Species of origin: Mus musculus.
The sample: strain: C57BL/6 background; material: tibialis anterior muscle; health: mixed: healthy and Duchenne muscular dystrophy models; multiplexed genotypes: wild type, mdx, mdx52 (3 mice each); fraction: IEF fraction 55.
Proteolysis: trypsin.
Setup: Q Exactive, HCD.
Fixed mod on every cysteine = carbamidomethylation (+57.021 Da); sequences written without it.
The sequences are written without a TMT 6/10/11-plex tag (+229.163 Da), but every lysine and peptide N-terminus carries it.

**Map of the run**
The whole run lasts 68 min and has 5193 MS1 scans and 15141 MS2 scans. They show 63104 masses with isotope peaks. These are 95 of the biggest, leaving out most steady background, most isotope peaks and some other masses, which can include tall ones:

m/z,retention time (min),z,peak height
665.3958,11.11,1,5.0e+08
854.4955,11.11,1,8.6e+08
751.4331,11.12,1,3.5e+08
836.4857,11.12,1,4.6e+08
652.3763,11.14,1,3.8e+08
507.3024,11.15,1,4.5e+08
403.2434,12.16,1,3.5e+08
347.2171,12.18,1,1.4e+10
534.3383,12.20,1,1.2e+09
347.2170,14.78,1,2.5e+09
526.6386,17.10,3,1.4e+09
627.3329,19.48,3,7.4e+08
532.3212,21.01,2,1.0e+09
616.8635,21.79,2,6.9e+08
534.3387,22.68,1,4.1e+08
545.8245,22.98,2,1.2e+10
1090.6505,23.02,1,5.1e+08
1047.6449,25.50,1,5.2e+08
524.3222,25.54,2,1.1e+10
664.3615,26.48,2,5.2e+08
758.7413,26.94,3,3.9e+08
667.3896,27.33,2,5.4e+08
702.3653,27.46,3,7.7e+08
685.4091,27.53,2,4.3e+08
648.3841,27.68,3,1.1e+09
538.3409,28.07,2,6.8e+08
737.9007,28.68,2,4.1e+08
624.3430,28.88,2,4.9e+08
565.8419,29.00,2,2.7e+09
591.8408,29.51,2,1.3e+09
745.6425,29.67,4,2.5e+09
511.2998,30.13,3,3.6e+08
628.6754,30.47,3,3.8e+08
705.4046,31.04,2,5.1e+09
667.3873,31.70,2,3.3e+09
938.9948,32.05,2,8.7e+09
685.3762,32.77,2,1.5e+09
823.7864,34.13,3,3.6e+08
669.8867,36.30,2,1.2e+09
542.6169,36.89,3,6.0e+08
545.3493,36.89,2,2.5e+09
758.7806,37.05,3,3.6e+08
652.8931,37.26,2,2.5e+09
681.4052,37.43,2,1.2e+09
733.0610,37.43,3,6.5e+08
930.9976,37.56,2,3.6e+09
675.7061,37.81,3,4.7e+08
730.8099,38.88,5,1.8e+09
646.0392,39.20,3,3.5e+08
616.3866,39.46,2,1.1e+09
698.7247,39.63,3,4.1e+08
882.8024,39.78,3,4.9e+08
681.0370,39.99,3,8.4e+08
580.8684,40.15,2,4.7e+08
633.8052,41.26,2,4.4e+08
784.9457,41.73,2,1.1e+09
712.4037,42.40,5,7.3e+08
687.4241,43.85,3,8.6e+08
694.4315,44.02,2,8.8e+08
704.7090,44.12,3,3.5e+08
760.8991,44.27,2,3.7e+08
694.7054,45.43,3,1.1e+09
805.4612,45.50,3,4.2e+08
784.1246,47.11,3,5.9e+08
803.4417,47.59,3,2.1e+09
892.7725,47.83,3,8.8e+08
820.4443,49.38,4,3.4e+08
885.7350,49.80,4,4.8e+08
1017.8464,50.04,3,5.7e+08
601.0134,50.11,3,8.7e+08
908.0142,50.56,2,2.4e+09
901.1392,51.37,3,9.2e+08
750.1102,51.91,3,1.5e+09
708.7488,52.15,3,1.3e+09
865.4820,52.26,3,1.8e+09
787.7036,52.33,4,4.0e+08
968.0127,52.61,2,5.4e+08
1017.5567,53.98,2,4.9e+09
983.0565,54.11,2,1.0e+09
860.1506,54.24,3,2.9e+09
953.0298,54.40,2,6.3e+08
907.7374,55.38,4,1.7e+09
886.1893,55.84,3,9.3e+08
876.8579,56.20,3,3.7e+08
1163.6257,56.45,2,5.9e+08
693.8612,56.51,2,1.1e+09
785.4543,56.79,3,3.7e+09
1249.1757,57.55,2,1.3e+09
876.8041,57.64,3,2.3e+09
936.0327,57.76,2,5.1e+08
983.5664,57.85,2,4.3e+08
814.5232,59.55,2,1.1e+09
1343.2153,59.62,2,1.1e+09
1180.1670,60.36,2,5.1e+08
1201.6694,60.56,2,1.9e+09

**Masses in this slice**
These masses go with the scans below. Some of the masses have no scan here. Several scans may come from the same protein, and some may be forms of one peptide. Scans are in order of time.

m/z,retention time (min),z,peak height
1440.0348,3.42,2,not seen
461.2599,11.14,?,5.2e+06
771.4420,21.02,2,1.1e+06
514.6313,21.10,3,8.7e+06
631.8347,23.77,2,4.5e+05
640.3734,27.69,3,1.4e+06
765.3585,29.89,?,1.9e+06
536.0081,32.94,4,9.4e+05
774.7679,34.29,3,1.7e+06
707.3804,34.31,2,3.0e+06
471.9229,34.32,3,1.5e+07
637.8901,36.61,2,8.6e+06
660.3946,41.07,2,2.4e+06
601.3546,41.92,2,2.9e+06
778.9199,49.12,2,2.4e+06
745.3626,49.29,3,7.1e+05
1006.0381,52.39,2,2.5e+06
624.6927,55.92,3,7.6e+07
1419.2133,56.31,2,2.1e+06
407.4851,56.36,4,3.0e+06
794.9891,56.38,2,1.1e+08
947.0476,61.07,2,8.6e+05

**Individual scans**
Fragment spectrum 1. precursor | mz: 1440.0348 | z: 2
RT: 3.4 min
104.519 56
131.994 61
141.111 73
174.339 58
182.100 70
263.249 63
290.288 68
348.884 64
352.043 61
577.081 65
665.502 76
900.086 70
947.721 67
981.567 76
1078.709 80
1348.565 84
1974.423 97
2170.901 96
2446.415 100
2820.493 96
Fragment matches: none made
Hits: no reliable match

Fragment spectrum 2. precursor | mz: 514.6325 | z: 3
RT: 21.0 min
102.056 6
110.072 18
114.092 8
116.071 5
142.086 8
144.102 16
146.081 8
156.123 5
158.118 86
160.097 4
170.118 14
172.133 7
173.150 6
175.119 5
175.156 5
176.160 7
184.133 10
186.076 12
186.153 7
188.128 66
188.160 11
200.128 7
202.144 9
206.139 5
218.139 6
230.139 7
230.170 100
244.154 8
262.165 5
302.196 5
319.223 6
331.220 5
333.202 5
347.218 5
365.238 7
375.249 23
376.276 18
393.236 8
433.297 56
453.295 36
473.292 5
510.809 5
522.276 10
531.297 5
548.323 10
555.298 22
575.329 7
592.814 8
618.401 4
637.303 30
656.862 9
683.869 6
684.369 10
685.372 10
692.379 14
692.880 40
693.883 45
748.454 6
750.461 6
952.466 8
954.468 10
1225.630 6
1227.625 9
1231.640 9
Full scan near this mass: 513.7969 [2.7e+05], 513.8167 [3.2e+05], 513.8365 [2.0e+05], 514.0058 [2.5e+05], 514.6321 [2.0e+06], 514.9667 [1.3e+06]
Fragment matches: 376.276 -> y1 | 433.297 -> y2 | 548.323 -> y3 | 453.295 -> y4²⁺ | 510.809 -> y5²⁺ | 575.329 -> y6²⁺ | 393.236 -> b1 | 522.276 -> b2 | 637.303 -> b3 | 555.298 -> b5²⁺ | 531.297 -> y3-NH3 | 365.238 -> a1 | 102.056 -> imm. E | 230.170 -> cleaved tag
Hits:
#1 YEDKDGK - near certain
Protein: Aflatoxin B1 aldehyde reductase member 2 (Akr7a2, Q8CG76)

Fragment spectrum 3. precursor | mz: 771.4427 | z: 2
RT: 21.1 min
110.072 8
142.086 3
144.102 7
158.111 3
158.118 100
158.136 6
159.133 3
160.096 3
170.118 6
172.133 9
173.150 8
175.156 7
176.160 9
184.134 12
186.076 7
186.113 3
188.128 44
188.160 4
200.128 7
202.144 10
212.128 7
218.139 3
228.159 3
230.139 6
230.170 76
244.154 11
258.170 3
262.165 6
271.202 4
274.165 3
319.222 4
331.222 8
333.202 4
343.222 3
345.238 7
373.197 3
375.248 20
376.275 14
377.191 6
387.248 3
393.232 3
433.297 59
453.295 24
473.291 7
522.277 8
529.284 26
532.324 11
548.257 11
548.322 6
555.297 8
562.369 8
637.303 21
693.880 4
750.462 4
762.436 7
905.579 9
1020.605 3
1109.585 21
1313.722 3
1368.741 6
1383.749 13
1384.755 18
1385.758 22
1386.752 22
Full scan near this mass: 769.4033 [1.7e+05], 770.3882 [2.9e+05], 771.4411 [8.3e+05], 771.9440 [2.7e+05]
Same neutral mass as scan 2, in a different charge state and at about the same time. Recurring here: scan 2's b1, b2, b3, b5²⁺, y1, y2, y3 and y4²⁺.
Fragment matches: 376.275 -> y1 | 433.297 -> y2 | 548.322 -> y3 | 905.579 -> y4 | 453.295 -> y4²⁺ | 1020.605 -> y5 | 393.232 -> b1 | 522.277 -> b2 | 637.303 -> b3 | 1109.585 -> b5 | 555.297 -> b5²⁺ | 762.436 -> precursor-H2O²⁺ | 230.170 -> cleaved tag
Hits:
#1 YEDKDGK - near certain
Protein: Aflatoxin B1 aldehyde reductase member 2 (Akr7a2, Q8CG76)

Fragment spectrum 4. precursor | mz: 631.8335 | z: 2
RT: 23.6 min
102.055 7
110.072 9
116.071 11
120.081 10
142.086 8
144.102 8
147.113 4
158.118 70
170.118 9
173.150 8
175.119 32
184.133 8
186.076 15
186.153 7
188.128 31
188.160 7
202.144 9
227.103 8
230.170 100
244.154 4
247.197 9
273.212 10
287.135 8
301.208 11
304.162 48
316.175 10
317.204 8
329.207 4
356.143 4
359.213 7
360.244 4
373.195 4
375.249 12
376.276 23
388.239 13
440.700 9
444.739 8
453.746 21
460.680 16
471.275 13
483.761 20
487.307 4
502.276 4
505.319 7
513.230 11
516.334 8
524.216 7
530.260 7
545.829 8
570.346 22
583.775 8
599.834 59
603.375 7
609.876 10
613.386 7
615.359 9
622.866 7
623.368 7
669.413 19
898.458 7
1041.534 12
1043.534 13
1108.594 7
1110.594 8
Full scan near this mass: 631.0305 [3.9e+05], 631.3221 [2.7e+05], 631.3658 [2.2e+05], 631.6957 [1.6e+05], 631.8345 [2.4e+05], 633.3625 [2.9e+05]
Fragment matches: 175.119 -> y1 | 304.162 -> y2 | 530.260 -> y4 | 301.208 -> b1 | 388.239 -> b2 | 287.135 -> y2-NH3 | 513.230 -> y4-NH3 | 898.458 -> y8-CH4SO | 471.275 -> b3-CH4SO | 570.346 -> b4-CH4SO | 669.413 -> b5-CH4SO | 273.212 -> a1 | 360.244 -> a2 | 599.834 -> precursor-CH4SO²⁺ | 102.055 -> imm. E | 230.170 -> cleaved tag
Hits:
#1 ASM(ox)VVPEER - near certain
Protein: DNA repair endonuclease XPF (Ercc4, Q9QZD4)

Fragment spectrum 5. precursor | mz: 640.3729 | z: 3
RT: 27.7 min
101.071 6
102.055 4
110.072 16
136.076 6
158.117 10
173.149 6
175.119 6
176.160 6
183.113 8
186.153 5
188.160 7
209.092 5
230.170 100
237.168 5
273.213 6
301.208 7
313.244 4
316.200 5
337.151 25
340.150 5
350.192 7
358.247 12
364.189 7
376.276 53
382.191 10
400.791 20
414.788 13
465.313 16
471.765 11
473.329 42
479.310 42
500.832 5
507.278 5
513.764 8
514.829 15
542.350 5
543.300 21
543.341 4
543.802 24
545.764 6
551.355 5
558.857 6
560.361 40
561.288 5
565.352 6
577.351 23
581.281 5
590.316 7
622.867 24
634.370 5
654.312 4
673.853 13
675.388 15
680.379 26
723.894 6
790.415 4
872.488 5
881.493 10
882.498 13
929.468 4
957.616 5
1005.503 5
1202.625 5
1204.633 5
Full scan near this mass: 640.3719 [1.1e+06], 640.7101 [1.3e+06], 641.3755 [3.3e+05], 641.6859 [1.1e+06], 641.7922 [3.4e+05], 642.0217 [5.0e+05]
Fragment matches: 376.276 -> y1 | 473.329 -> y2 | 237.168 -> y2²⁺ | 560.361 -> y3 | 675.388 -> y4 | 790.415 -> y5 | 1204.633 -> y9 | 301.208 -> b1 | 358.247 -> b3²⁺ | 414.788 -> b4²⁺ | 957.616 -> b5 | 479.310 -> b5²⁺ | 514.829 -> b6²⁺ | 565.352 -> b7²⁺ | 622.867 -> b8²⁺ | 680.379 -> b9²⁺ | 723.894 -> b10²⁺ | 542.350 -> y3-H2O | 273.213 -> a1 | 634.370 -> precursor-H2O³⁺ | 102.055 -> imm. E | 230.170 -> cleaved tag
Hits:
#1 AKGLEATDDSPK - near certain
Protein: Alanine--tRNA ligase, cytoplasmic (Aars1, Q8BGQ7)

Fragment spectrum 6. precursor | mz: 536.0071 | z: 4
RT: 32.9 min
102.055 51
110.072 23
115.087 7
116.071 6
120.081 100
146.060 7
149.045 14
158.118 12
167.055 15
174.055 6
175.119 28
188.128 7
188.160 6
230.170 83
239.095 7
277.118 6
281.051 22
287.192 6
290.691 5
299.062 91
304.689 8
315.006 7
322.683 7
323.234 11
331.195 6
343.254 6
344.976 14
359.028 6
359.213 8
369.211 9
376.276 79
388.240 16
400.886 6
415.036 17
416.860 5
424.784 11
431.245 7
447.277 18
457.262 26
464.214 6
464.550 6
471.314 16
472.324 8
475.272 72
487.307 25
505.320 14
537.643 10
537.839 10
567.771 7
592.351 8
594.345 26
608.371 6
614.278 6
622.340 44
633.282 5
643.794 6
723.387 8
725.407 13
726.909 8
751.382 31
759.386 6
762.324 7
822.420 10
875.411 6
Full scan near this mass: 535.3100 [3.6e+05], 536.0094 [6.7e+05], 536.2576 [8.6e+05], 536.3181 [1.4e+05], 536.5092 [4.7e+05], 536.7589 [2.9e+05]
Fragment matches: none made
Hits: no confident match

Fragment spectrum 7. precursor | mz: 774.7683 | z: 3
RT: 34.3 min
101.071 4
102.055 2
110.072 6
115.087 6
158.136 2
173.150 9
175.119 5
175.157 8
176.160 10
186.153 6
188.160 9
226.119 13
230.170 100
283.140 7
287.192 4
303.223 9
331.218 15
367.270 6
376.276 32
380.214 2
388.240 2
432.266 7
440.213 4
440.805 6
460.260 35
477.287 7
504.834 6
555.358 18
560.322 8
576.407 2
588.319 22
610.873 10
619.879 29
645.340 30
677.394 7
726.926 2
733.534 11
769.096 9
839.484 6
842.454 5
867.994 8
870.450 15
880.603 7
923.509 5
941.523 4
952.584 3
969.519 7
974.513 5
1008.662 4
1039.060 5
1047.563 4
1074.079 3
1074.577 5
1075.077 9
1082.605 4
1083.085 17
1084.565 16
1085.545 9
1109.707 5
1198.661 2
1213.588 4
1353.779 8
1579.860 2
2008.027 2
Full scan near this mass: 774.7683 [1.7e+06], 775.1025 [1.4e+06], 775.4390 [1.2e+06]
Fragment matches: 376.276 -> y1 | 733.534 -> y2 | 367.270 -> y2²⁺ | 880.603 -> y3 | 440.805 -> y3²⁺ | 1008.662 -> y4 | 504.834 -> y4²⁺ | 1109.707 -> y5 | 555.358 -> y5²⁺ | 619.879 -> y6²⁺ | 1353.779 -> y7 | 677.394 -> y7²⁺ | 726.926 -> y8²⁺ | 839.484 -> y10²⁺ | 867.994 -> y11²⁺ | 331.218 -> b1 | 460.260 -> b2 | 588.319 -> b3 | 645.340 -> b4 | 870.450 -> b6 | 969.519 -> b7 | 1213.588 -> b9 | 610.873 -> y6-H2O²⁺ | 923.509 -> y12-NH3²⁺ | 303.223 -> a1 | 432.266 -> a2 | 560.322 -> a3 | 842.454 -> a6 | 941.523 -> a7 | 769.096 -> precursor-NH3³⁺ | 226.119 -> int(PQ) | 283.140 -> int(QGP) | 440.213 -> int(PQVD) | 101.071 -> imm. Q | 102.055 -> imm. E | 230.170 -> cleaved tag
Hits:
#1 TEQGPQVDETQFKK - near certain
Protein: Aldehyde dehydrogenase, mitochondrial (Aldh2, P47738)

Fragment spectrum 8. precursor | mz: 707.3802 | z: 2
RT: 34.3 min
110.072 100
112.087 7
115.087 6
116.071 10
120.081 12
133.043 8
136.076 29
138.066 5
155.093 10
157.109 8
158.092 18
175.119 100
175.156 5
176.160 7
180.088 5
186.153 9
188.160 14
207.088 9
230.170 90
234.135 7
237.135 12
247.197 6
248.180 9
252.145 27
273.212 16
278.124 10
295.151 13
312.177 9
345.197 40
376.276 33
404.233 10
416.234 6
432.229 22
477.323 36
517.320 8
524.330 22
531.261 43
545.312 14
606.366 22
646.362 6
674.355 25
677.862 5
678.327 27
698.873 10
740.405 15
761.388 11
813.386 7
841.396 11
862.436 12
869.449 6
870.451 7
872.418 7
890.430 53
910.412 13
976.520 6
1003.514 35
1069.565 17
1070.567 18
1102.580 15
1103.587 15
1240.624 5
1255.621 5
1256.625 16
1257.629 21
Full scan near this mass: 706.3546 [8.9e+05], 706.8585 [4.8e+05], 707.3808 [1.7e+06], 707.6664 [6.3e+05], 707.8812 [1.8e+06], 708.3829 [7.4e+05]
Fragment matches: 175.119 -> y1 | 312.177 -> y2 | 524.330 -> y4 | 740.405 -> y6 | 869.449 -> y7 | 1069.565 -> y9 | 345.197 -> b1 | 432.229 -> b2 | 545.312 -> b3 | 674.355 -> b4 | 761.388 -> b5 | 890.430 -> b6 | 1003.514 -> b7 | 1102.580 -> b8 | 157.109 -> y1-H2O | 158.092 -> y1-NH3 | 295.151 -> y2-NH3 | 872.418 -> b6-H2O | 404.233 -> a2 | 517.320 -> a3 | 646.362 -> a4 | 862.436 -> a6 | 698.873 -> precursor-NH3²⁺ | 237.135 -> int(VH) | 110.072 -> imm. H | 112.087 -> imm. R-NH3 | 230.170 -> cleaved tag | 1070.567 -> y9 isotope | 1103.587 -> b8 isotope
Hits:
#1 DSLESELVHR - near certain
Protein: Transport and Golgi organization protein 1 homolog (Mia3, Q8BI84)

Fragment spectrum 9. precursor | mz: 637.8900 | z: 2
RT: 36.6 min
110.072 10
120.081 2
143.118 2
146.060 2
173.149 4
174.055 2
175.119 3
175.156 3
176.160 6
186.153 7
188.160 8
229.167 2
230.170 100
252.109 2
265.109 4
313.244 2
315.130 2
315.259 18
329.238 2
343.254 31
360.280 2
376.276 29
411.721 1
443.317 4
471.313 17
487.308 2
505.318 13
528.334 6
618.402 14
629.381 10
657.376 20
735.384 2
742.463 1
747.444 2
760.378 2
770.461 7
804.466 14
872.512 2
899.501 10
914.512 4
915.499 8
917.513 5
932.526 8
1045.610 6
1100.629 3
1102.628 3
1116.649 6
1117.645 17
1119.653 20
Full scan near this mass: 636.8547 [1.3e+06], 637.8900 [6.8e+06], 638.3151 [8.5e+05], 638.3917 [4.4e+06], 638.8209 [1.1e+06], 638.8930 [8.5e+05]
Fragment matches: none made
Hits: unassigned

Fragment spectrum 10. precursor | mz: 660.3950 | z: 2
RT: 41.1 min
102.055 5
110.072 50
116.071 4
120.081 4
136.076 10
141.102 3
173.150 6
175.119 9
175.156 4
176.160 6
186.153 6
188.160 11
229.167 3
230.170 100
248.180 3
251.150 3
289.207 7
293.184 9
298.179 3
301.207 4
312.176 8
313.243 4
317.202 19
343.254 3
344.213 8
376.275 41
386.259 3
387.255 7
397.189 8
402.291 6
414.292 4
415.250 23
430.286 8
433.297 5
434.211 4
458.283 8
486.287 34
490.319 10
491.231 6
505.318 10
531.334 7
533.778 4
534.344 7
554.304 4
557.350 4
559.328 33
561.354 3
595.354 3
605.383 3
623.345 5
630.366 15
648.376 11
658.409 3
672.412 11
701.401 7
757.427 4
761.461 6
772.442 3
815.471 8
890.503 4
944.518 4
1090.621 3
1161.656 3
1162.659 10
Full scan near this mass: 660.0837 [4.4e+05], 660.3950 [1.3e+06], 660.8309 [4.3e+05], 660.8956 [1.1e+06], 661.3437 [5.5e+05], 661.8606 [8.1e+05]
Fragment matches: 376.275 -> y1 | 505.318 -> y2 | 648.376 -> y3 | 761.461 -> y4 | 890.503 -> y5 | 317.202 -> b1 | 430.286 -> b2 | 559.328 -> b3 | 672.412 -> b4 | 815.471 -> b5 | 944.518 -> b6 | 630.366 -> y3-H2O | 289.207 -> a1 | 402.291 -> a2 | 531.334 -> a3 | 102.055 -> imm. E | 230.170 -> cleaved tag
Hits:
#1 SLEIE(me)EK - very likely
Protein: Serine/threonine-protein phosphatase 2A 55 kDa regulatory subunit B alpha isoform (Ppp2r2a, Q6P1F6) (or a close relative)

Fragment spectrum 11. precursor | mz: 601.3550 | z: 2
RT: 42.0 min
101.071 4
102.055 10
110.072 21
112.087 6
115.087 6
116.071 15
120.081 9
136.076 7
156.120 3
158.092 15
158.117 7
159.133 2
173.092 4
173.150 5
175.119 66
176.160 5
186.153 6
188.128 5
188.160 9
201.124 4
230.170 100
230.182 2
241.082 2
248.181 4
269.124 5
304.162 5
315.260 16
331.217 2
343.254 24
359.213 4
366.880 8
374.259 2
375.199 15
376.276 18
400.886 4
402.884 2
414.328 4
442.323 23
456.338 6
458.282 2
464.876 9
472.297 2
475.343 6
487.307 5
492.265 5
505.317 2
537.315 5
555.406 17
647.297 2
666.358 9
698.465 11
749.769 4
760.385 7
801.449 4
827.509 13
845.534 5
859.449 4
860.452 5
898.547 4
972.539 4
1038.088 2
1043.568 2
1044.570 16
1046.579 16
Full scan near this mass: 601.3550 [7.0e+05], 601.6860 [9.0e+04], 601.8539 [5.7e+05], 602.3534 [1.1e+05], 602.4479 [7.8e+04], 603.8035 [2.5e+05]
Fragment matches: 175.119 -> y1 | 304.162 -> y2 | 375.199 -> y3 | 647.297 -> y5 | 760.385 -> y6 | 859.449 -> y7 | 343.254 -> b1 | 442.323 -> b2 | 555.406 -> b3 | 698.465 -> b4 | 827.509 -> b5 | 898.547 -> b6 | 158.092 -> y1-NH3 | 315.260 -> a1 | 414.328 -> a2 | 102.055 -> imm. E | 112.087 -> imm. R-NH3 | 230.170 -> cleaved tag
Hits:
#1 LVIE(me)EAER - very likely
Protein: T-complex protein 1 subunit delta (Cct4, P80315)

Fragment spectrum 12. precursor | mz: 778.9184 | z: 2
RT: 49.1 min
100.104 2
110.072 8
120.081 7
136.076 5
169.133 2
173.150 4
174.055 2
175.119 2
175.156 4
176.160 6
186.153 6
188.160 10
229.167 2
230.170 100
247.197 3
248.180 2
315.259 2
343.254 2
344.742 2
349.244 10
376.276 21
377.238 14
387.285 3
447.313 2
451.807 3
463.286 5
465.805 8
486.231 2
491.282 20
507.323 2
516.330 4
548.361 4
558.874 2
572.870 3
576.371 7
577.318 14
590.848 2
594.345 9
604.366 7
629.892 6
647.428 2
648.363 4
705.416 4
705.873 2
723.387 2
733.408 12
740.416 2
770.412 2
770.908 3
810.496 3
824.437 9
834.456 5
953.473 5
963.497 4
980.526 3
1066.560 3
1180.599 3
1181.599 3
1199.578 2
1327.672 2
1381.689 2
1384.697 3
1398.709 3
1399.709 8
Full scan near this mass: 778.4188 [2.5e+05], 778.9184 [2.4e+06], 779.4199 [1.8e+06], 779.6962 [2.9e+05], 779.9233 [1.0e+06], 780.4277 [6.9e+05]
Fragment matches: 376.276 -> y1 | 594.345 -> y2 | 723.387 -> y3 | 824.437 -> y4 | 953.473 -> y5 | 1066.560 -> y6 | 1180.599 -> y7 | 377.238 -> b1 | 491.282 -> b2 | 604.366 -> b3 | 733.408 -> b4 | 834.456 -> b5 | 963.497 -> b6 | 577.318 -> y2-NH3 | 349.244 -> a1 | 463.286 -> a2 | 576.371 -> a3 | 705.416 -> a4 | 770.412 -> precursor-NH3²⁺ | 120.081 -> imm. F | 230.170 -> cleaved tag | 770.908 -> precursor-NH3²⁺ isotope | 1181.599 -> y7 isotope
Hits:
#1 FNLETEW(diox)K - very likely
Protein: Dynamin-like GTPase OPA1, mitochondrial (Opa1, P58281)

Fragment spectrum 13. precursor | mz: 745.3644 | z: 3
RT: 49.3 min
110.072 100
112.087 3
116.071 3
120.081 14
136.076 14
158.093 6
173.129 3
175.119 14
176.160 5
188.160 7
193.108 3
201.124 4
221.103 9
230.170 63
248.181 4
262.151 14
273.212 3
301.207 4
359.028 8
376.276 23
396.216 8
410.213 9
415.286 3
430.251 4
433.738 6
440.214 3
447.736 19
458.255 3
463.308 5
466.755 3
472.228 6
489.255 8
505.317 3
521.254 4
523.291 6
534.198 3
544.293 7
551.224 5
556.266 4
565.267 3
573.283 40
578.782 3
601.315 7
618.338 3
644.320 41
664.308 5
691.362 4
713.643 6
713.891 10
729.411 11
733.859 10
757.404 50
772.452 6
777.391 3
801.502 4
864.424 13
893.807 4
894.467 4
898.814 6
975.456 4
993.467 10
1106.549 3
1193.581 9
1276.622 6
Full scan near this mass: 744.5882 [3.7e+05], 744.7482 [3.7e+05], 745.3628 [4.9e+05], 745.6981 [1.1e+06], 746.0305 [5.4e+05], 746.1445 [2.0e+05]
Fragment matches: 175.119 -> y1 | 262.151 -> y2 | 551.224 -> y4 | 664.308 -> y5 | 777.391 -> y6 | 864.424 -> y7 | 993.467 -> y8 | 1106.549 -> y9 | 1193.581 -> y10 | 458.255 -> b2 | 573.283 -> b3 | 644.320 -> b4 | 757.404 -> b5 | 894.467 -> b6 | 447.736 -> b6²⁺ | 521.254 -> b7²⁺ | 158.093 -> y1-NH3 | 534.198 -> y4-NH3 | 975.456 -> y8-H2O | 1276.622 -> y11-CH4SO | 729.411 -> a5 | 173.129 -> int(SL-CO) | 201.124 -> int(SL) | 110.072 -> imm. H | 112.087 -> imm. R-NH3 | 230.170 -> cleaved tag
Hits:
#1 NNDALHM(ox)SLESLICESR - near certain
Protein: Unconventional myosin-VI (Myo6, Q64331)

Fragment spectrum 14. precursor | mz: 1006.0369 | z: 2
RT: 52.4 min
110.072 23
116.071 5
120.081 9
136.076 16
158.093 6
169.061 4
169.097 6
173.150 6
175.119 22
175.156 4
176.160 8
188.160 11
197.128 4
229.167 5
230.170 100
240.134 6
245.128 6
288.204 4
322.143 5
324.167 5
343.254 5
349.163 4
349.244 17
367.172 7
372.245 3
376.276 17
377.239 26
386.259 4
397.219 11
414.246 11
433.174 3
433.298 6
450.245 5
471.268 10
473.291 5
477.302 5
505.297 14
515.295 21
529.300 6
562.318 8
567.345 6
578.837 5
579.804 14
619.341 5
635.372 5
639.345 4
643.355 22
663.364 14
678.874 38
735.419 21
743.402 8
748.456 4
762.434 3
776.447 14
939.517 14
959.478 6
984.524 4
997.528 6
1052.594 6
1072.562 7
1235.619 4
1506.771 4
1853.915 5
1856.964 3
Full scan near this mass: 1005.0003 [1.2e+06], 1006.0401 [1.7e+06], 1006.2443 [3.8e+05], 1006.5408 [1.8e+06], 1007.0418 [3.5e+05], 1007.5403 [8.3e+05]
Fragment matches: 175.119 -> y1 | 414.246 -> y4 | 515.295 -> y5 | 743.402 -> y7 | 959.478 -> y9 | 1072.562 -> y10 | 1235.619 -> y11 | 1506.771 -> y14 | 377.239 -> b1 | 505.297 -> b2 | 562.318 -> b3 | 663.364 -> b4 | 776.447 -> b5 | 939.517 -> b6 | 1052.594 -> b7 | 158.093 -> y1-NH3 | 397.219 -> y4-NH3 | 349.244 -> a1 | 477.302 -> a2 | 635.372 -> a4 | 748.456 -> a5 | 997.528 -> precursor-NH3²⁺ | 240.134 -> int(PAA) | 120.081 -> imm. F | 136.076 -> imm. Y | 230.170 -> cleaved tag
Hits:
#1 FQGTLYLSEVETPAAR - near certain
Protein: Decapping and exoribonuclease protein (Dxo, O70348)

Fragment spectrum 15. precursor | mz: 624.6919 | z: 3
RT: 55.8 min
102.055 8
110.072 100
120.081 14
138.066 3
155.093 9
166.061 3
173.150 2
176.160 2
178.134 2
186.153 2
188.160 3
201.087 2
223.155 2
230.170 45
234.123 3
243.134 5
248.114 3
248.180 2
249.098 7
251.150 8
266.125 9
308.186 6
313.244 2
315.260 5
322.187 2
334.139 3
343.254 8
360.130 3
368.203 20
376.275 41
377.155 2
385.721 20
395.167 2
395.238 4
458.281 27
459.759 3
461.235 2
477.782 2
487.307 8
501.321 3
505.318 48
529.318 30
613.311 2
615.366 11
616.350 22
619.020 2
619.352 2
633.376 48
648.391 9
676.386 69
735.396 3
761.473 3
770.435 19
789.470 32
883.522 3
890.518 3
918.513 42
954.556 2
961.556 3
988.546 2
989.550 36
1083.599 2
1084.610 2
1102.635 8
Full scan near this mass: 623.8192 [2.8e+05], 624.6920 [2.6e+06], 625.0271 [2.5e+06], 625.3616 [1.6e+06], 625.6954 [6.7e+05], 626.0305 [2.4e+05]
Fragment matches: 376.275 -> y1 | 505.318 -> y2 | 633.376 -> y3 | 770.435 -> y4 | 385.721 -> y4²⁺ | 883.522 -> y5 | 954.556 -> y6 | 477.782 -> y6²⁺ | 1083.599 -> y7 | 343.254 -> b1 | 458.281 -> b2 | 529.318 -> b3 | 676.386 -> b4 | 789.470 -> b5 | 918.513 -> b6 | 989.550 -> b7 | 1102.635 -> b8 | 487.307 -> y2-H2O | 615.366 -> y3-H2O | 616.350 -> y3-NH3 | 308.186 -> y3-H2O²⁺ | 315.260 -> a1 | 501.321 -> a3 | 648.391 -> a4 | 761.473 -> a5 | 890.518 -> a6 | 961.556 -> a7 | 619.020 -> precursor-NH3³⁺ | 201.087 -> int(EA) | 223.155 -> int(LH-CO) | 243.134 -> int(IE) | 251.150 -> int(LH) | 266.125 -> int(HQ) | 322.187 -> int(ALH) | 334.139 -> int(DAF) | 377.155 -> int(HQE-H2O) | 395.167 -> int(HQE) | 102.055 -> imm. E | 110.072 -> imm. H | 120.081 -> imm. F | 230.170 -> cleaved tag | 619.352 -> precursor-NH3³⁺ isotope | 1084.610 -> y7 isotope
Hits:
#1 LDAFIEALHQEK - near certain
Protein: Dynamin-like GTPase OPA1, mitochondrial (Opa1, P58281)

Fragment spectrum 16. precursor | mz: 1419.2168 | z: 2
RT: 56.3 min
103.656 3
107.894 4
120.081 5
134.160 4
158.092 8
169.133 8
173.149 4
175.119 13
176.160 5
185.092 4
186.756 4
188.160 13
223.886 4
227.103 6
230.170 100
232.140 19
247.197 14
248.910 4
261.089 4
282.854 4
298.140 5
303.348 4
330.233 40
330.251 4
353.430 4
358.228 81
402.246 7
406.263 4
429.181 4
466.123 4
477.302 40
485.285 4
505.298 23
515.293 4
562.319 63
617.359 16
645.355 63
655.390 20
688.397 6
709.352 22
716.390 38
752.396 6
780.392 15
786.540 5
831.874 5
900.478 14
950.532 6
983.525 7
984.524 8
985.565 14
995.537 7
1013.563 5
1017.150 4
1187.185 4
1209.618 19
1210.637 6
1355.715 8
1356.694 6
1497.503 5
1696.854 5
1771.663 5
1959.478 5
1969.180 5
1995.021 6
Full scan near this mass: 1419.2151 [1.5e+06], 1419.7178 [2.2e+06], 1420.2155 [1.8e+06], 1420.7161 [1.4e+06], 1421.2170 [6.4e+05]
Fragment matches: 175.119 -> y1 | 232.140 -> y2 | 402.246 -> y4 | 358.228 -> b1 | 505.298 -> b2 | 562.319 -> b3 | 709.352 -> b4 | 780.392 -> b5 | 158.092 -> y1-NH3 | 485.285 -> y5-CH4SO | 655.390 -> y7-CH4SO | 983.525 -> y10-CH4SO | 1209.618 -> y12-CH4SO | 1356.694 -> y13-CH4SO | 645.355 -> b4-CH4SO | 716.390 -> b5-CH4SO | 900.478 -> b7-CH4SO | 1013.563 -> b8-CH4SO | 330.233 -> a1 | 477.302 -> a2 | 752.396 -> a5 | 298.140 -> int(PEA) | 120.081 -> imm. F | 230.170 -> cleaved tag | 984.524 -> y10-CH4SO isotope
Hits:
#1 QFGM(ox)APSIGPVSFPEAQEGLM(ox)GIGR - very likely
Protein: Mitochondrial inner membrane m-AAA protease component paraplegin (Spg7, Q3ULF4)

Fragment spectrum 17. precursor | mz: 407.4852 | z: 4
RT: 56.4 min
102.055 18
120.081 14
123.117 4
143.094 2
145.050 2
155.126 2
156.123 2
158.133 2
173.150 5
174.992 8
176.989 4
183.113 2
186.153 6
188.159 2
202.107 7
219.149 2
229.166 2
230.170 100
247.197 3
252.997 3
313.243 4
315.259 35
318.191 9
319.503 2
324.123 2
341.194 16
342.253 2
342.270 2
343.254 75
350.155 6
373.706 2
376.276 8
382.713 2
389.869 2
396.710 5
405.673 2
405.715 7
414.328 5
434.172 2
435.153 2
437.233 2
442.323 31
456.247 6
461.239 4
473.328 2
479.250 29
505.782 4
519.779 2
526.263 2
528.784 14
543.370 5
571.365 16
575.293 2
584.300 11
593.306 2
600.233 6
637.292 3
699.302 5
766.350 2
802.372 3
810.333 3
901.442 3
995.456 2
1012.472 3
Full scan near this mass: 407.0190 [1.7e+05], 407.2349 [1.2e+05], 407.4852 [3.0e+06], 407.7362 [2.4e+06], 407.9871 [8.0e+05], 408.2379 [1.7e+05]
Fragment matches: 376.276 -> y1 | 473.328 -> y2 | 405.715 -> y5²⁺ | 479.250 -> y6²⁺ | 528.784 -> y7²⁺ | 593.306 -> y8²⁺ | 343.254 -> b1 | 442.323 -> b2 | 571.365 -> b3 | 396.710 -> y5-H2O²⁺ | 519.779 -> y7-H2O²⁺ | 584.300 -> y8-H2O²⁺ | 315.259 -> a1 | 414.328 -> a2 | 543.370 -> a3 | 435.153 -> int(E(ca)IGP) | 102.055 -> imm. E | 120.081 -> imm. F | 230.170 -> cleaved tag
Hits:
#1 IVEVFEIGPK, carrying a calcium ion in place of two protons (+37.947 Da) at an undetermined site - very likely
Protein: Collagen alpha-1(XII) chain (Col12a1, Q60847)

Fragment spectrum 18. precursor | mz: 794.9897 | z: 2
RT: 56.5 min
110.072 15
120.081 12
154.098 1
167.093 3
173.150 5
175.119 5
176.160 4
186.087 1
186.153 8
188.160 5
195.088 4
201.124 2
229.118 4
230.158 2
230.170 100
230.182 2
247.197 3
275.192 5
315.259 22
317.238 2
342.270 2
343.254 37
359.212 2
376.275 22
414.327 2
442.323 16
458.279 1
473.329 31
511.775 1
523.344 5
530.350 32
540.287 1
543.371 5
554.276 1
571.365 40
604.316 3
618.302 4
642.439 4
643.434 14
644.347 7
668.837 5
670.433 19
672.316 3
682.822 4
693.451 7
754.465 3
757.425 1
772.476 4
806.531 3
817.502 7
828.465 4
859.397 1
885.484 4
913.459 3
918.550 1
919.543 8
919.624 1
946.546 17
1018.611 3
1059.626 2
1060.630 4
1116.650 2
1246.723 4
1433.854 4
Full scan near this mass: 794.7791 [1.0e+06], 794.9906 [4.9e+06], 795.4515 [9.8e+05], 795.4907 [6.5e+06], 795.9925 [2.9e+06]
Compared with scan 17, this peptide measures about 37.95 Da lighter. The peaks in common include that scan's b1, b2, b3, y1 and y2.
Fragment matches: 376.275 -> y1 | 473.329 -> y2 | 530.350 -> y3 | 643.434 -> y4 | 772.476 -> y5 | 919.543 -> y6 | 1018.611 -> y7 | 1246.723 -> y9 | 343.254 -> b1 | 442.323 -> b2 | 571.365 -> b3 | 670.433 -> b4 | 817.502 -> b5 | 946.546 -> b6 | 1059.626 -> b7 | 1116.650 -> b8 | 754.465 -> y5-H2O | 315.259 -> a1 | 414.327 -> a2 | 543.371 -> a3 | 642.439 -> a4 | 918.550 -> a6 | 201.124 -> int(VE-CO) | 229.118 -> int(VE) | 120.081 -> imm. F | 230.170 -> cleaved tag
Hits:
#1 IVEVFEIGPK - near certain
Protein: Collagen alpha-1(XII) chain (Col12a1, Q60847)

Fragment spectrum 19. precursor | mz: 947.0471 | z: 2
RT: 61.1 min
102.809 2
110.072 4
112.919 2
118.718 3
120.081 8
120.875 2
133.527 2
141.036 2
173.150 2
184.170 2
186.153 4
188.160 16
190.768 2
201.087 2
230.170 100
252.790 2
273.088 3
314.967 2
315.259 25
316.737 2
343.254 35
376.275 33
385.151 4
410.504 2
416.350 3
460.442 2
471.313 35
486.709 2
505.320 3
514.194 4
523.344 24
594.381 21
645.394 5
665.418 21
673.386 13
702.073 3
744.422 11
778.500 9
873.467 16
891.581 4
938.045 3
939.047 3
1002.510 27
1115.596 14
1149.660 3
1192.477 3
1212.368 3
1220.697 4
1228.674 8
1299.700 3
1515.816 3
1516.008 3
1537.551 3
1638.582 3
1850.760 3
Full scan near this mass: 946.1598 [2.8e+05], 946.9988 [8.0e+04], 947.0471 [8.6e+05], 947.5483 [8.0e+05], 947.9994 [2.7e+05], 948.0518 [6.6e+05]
Fragment matches: 376.275 -> y1 | 523.344 -> y2 | 594.381 -> y3 | 665.418 -> y4 | 778.500 -> y5 | 891.581 -> y6 | 1149.660 -> y8 | 1220.697 -> y9 | 343.254 -> b1 | 471.313 -> b2 | 673.386 -> b3 | 744.422 -> b4 | 873.467 -> b5 | 1002.510 -> b6 | 1115.596 -> b7 | 1228.674 -> b8 | 1299.700 -> b9 | 315.259 -> a1 | 645.394 -> a3 | 938.045 -> precursor-H2O²⁺ | 201.087 -> int(AE) | 120.081 -> imm. F | 230.170 -> cleaved tag
Hits:
#1 IQW(ox)AEELIAAFK - very likely
Protein: Citramalyl-CoA lyase, mitochondrial (Clybl, Q8R4N0)

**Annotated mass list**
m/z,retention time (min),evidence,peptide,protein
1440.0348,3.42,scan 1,unlabelled,-
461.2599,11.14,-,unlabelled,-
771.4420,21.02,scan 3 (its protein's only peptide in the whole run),YEDKDGK,Akr7a2 (rests on one peptide)
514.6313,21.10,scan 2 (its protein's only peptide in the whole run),YEDKDGK,Akr7a2 (rests on one peptide)
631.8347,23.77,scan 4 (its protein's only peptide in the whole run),ASM(ox)VVPEER,Ercc4 (rests on one peptide)
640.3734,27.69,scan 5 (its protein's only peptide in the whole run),AKGLEATDDSPK,Aars1 (rests on one peptide)
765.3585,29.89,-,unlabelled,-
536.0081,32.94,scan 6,unlabelled,-
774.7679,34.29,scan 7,TEQGPQVDETQFKK,Aldh2
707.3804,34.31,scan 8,DSLESELVHR,Mia3
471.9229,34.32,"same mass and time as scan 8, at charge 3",DSLESELVHR,Mia3
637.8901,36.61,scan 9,unlabelled,-
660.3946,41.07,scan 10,SLEIE(me)EK,Ppp2r2a (or a close relative)
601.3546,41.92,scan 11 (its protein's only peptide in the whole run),LVIE(me)EAER,Cct4 (rests on one peptide)
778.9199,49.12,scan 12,FNLETEW(diox)K,Opa1
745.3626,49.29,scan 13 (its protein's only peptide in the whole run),NNDALHM(ox)SLESLICESR,Myo6 (rests on one peptide)
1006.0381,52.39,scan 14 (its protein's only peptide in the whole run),FQGTLYLSEVETPAAR,Dxo (rests on one peptide)
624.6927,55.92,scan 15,LDAFIEALHQEK,Opa1
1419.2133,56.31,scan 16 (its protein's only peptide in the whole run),QFGM(ox)APSIGPVSFPEAQEGLM(ox)GIGR,Spg7 (rests on one peptide)
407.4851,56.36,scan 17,"IVEVFEIGPK, carrying a calcium ion in place of two protons (+37.947 Da) at an undetermined site",Col12a1
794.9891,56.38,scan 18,IVEVFEIGPK,Col12a1
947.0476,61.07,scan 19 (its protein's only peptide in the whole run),IQW(ox)AEELIAAFK,Clybl (rests on one peptide)

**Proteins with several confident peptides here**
- Scans 12 and 15: 2 peptides of Dynamin-like GTPase OPA1, mitochondrial (Opa1, P58281). These scans cover residues 572-579 and 949-960 of its 960 residues.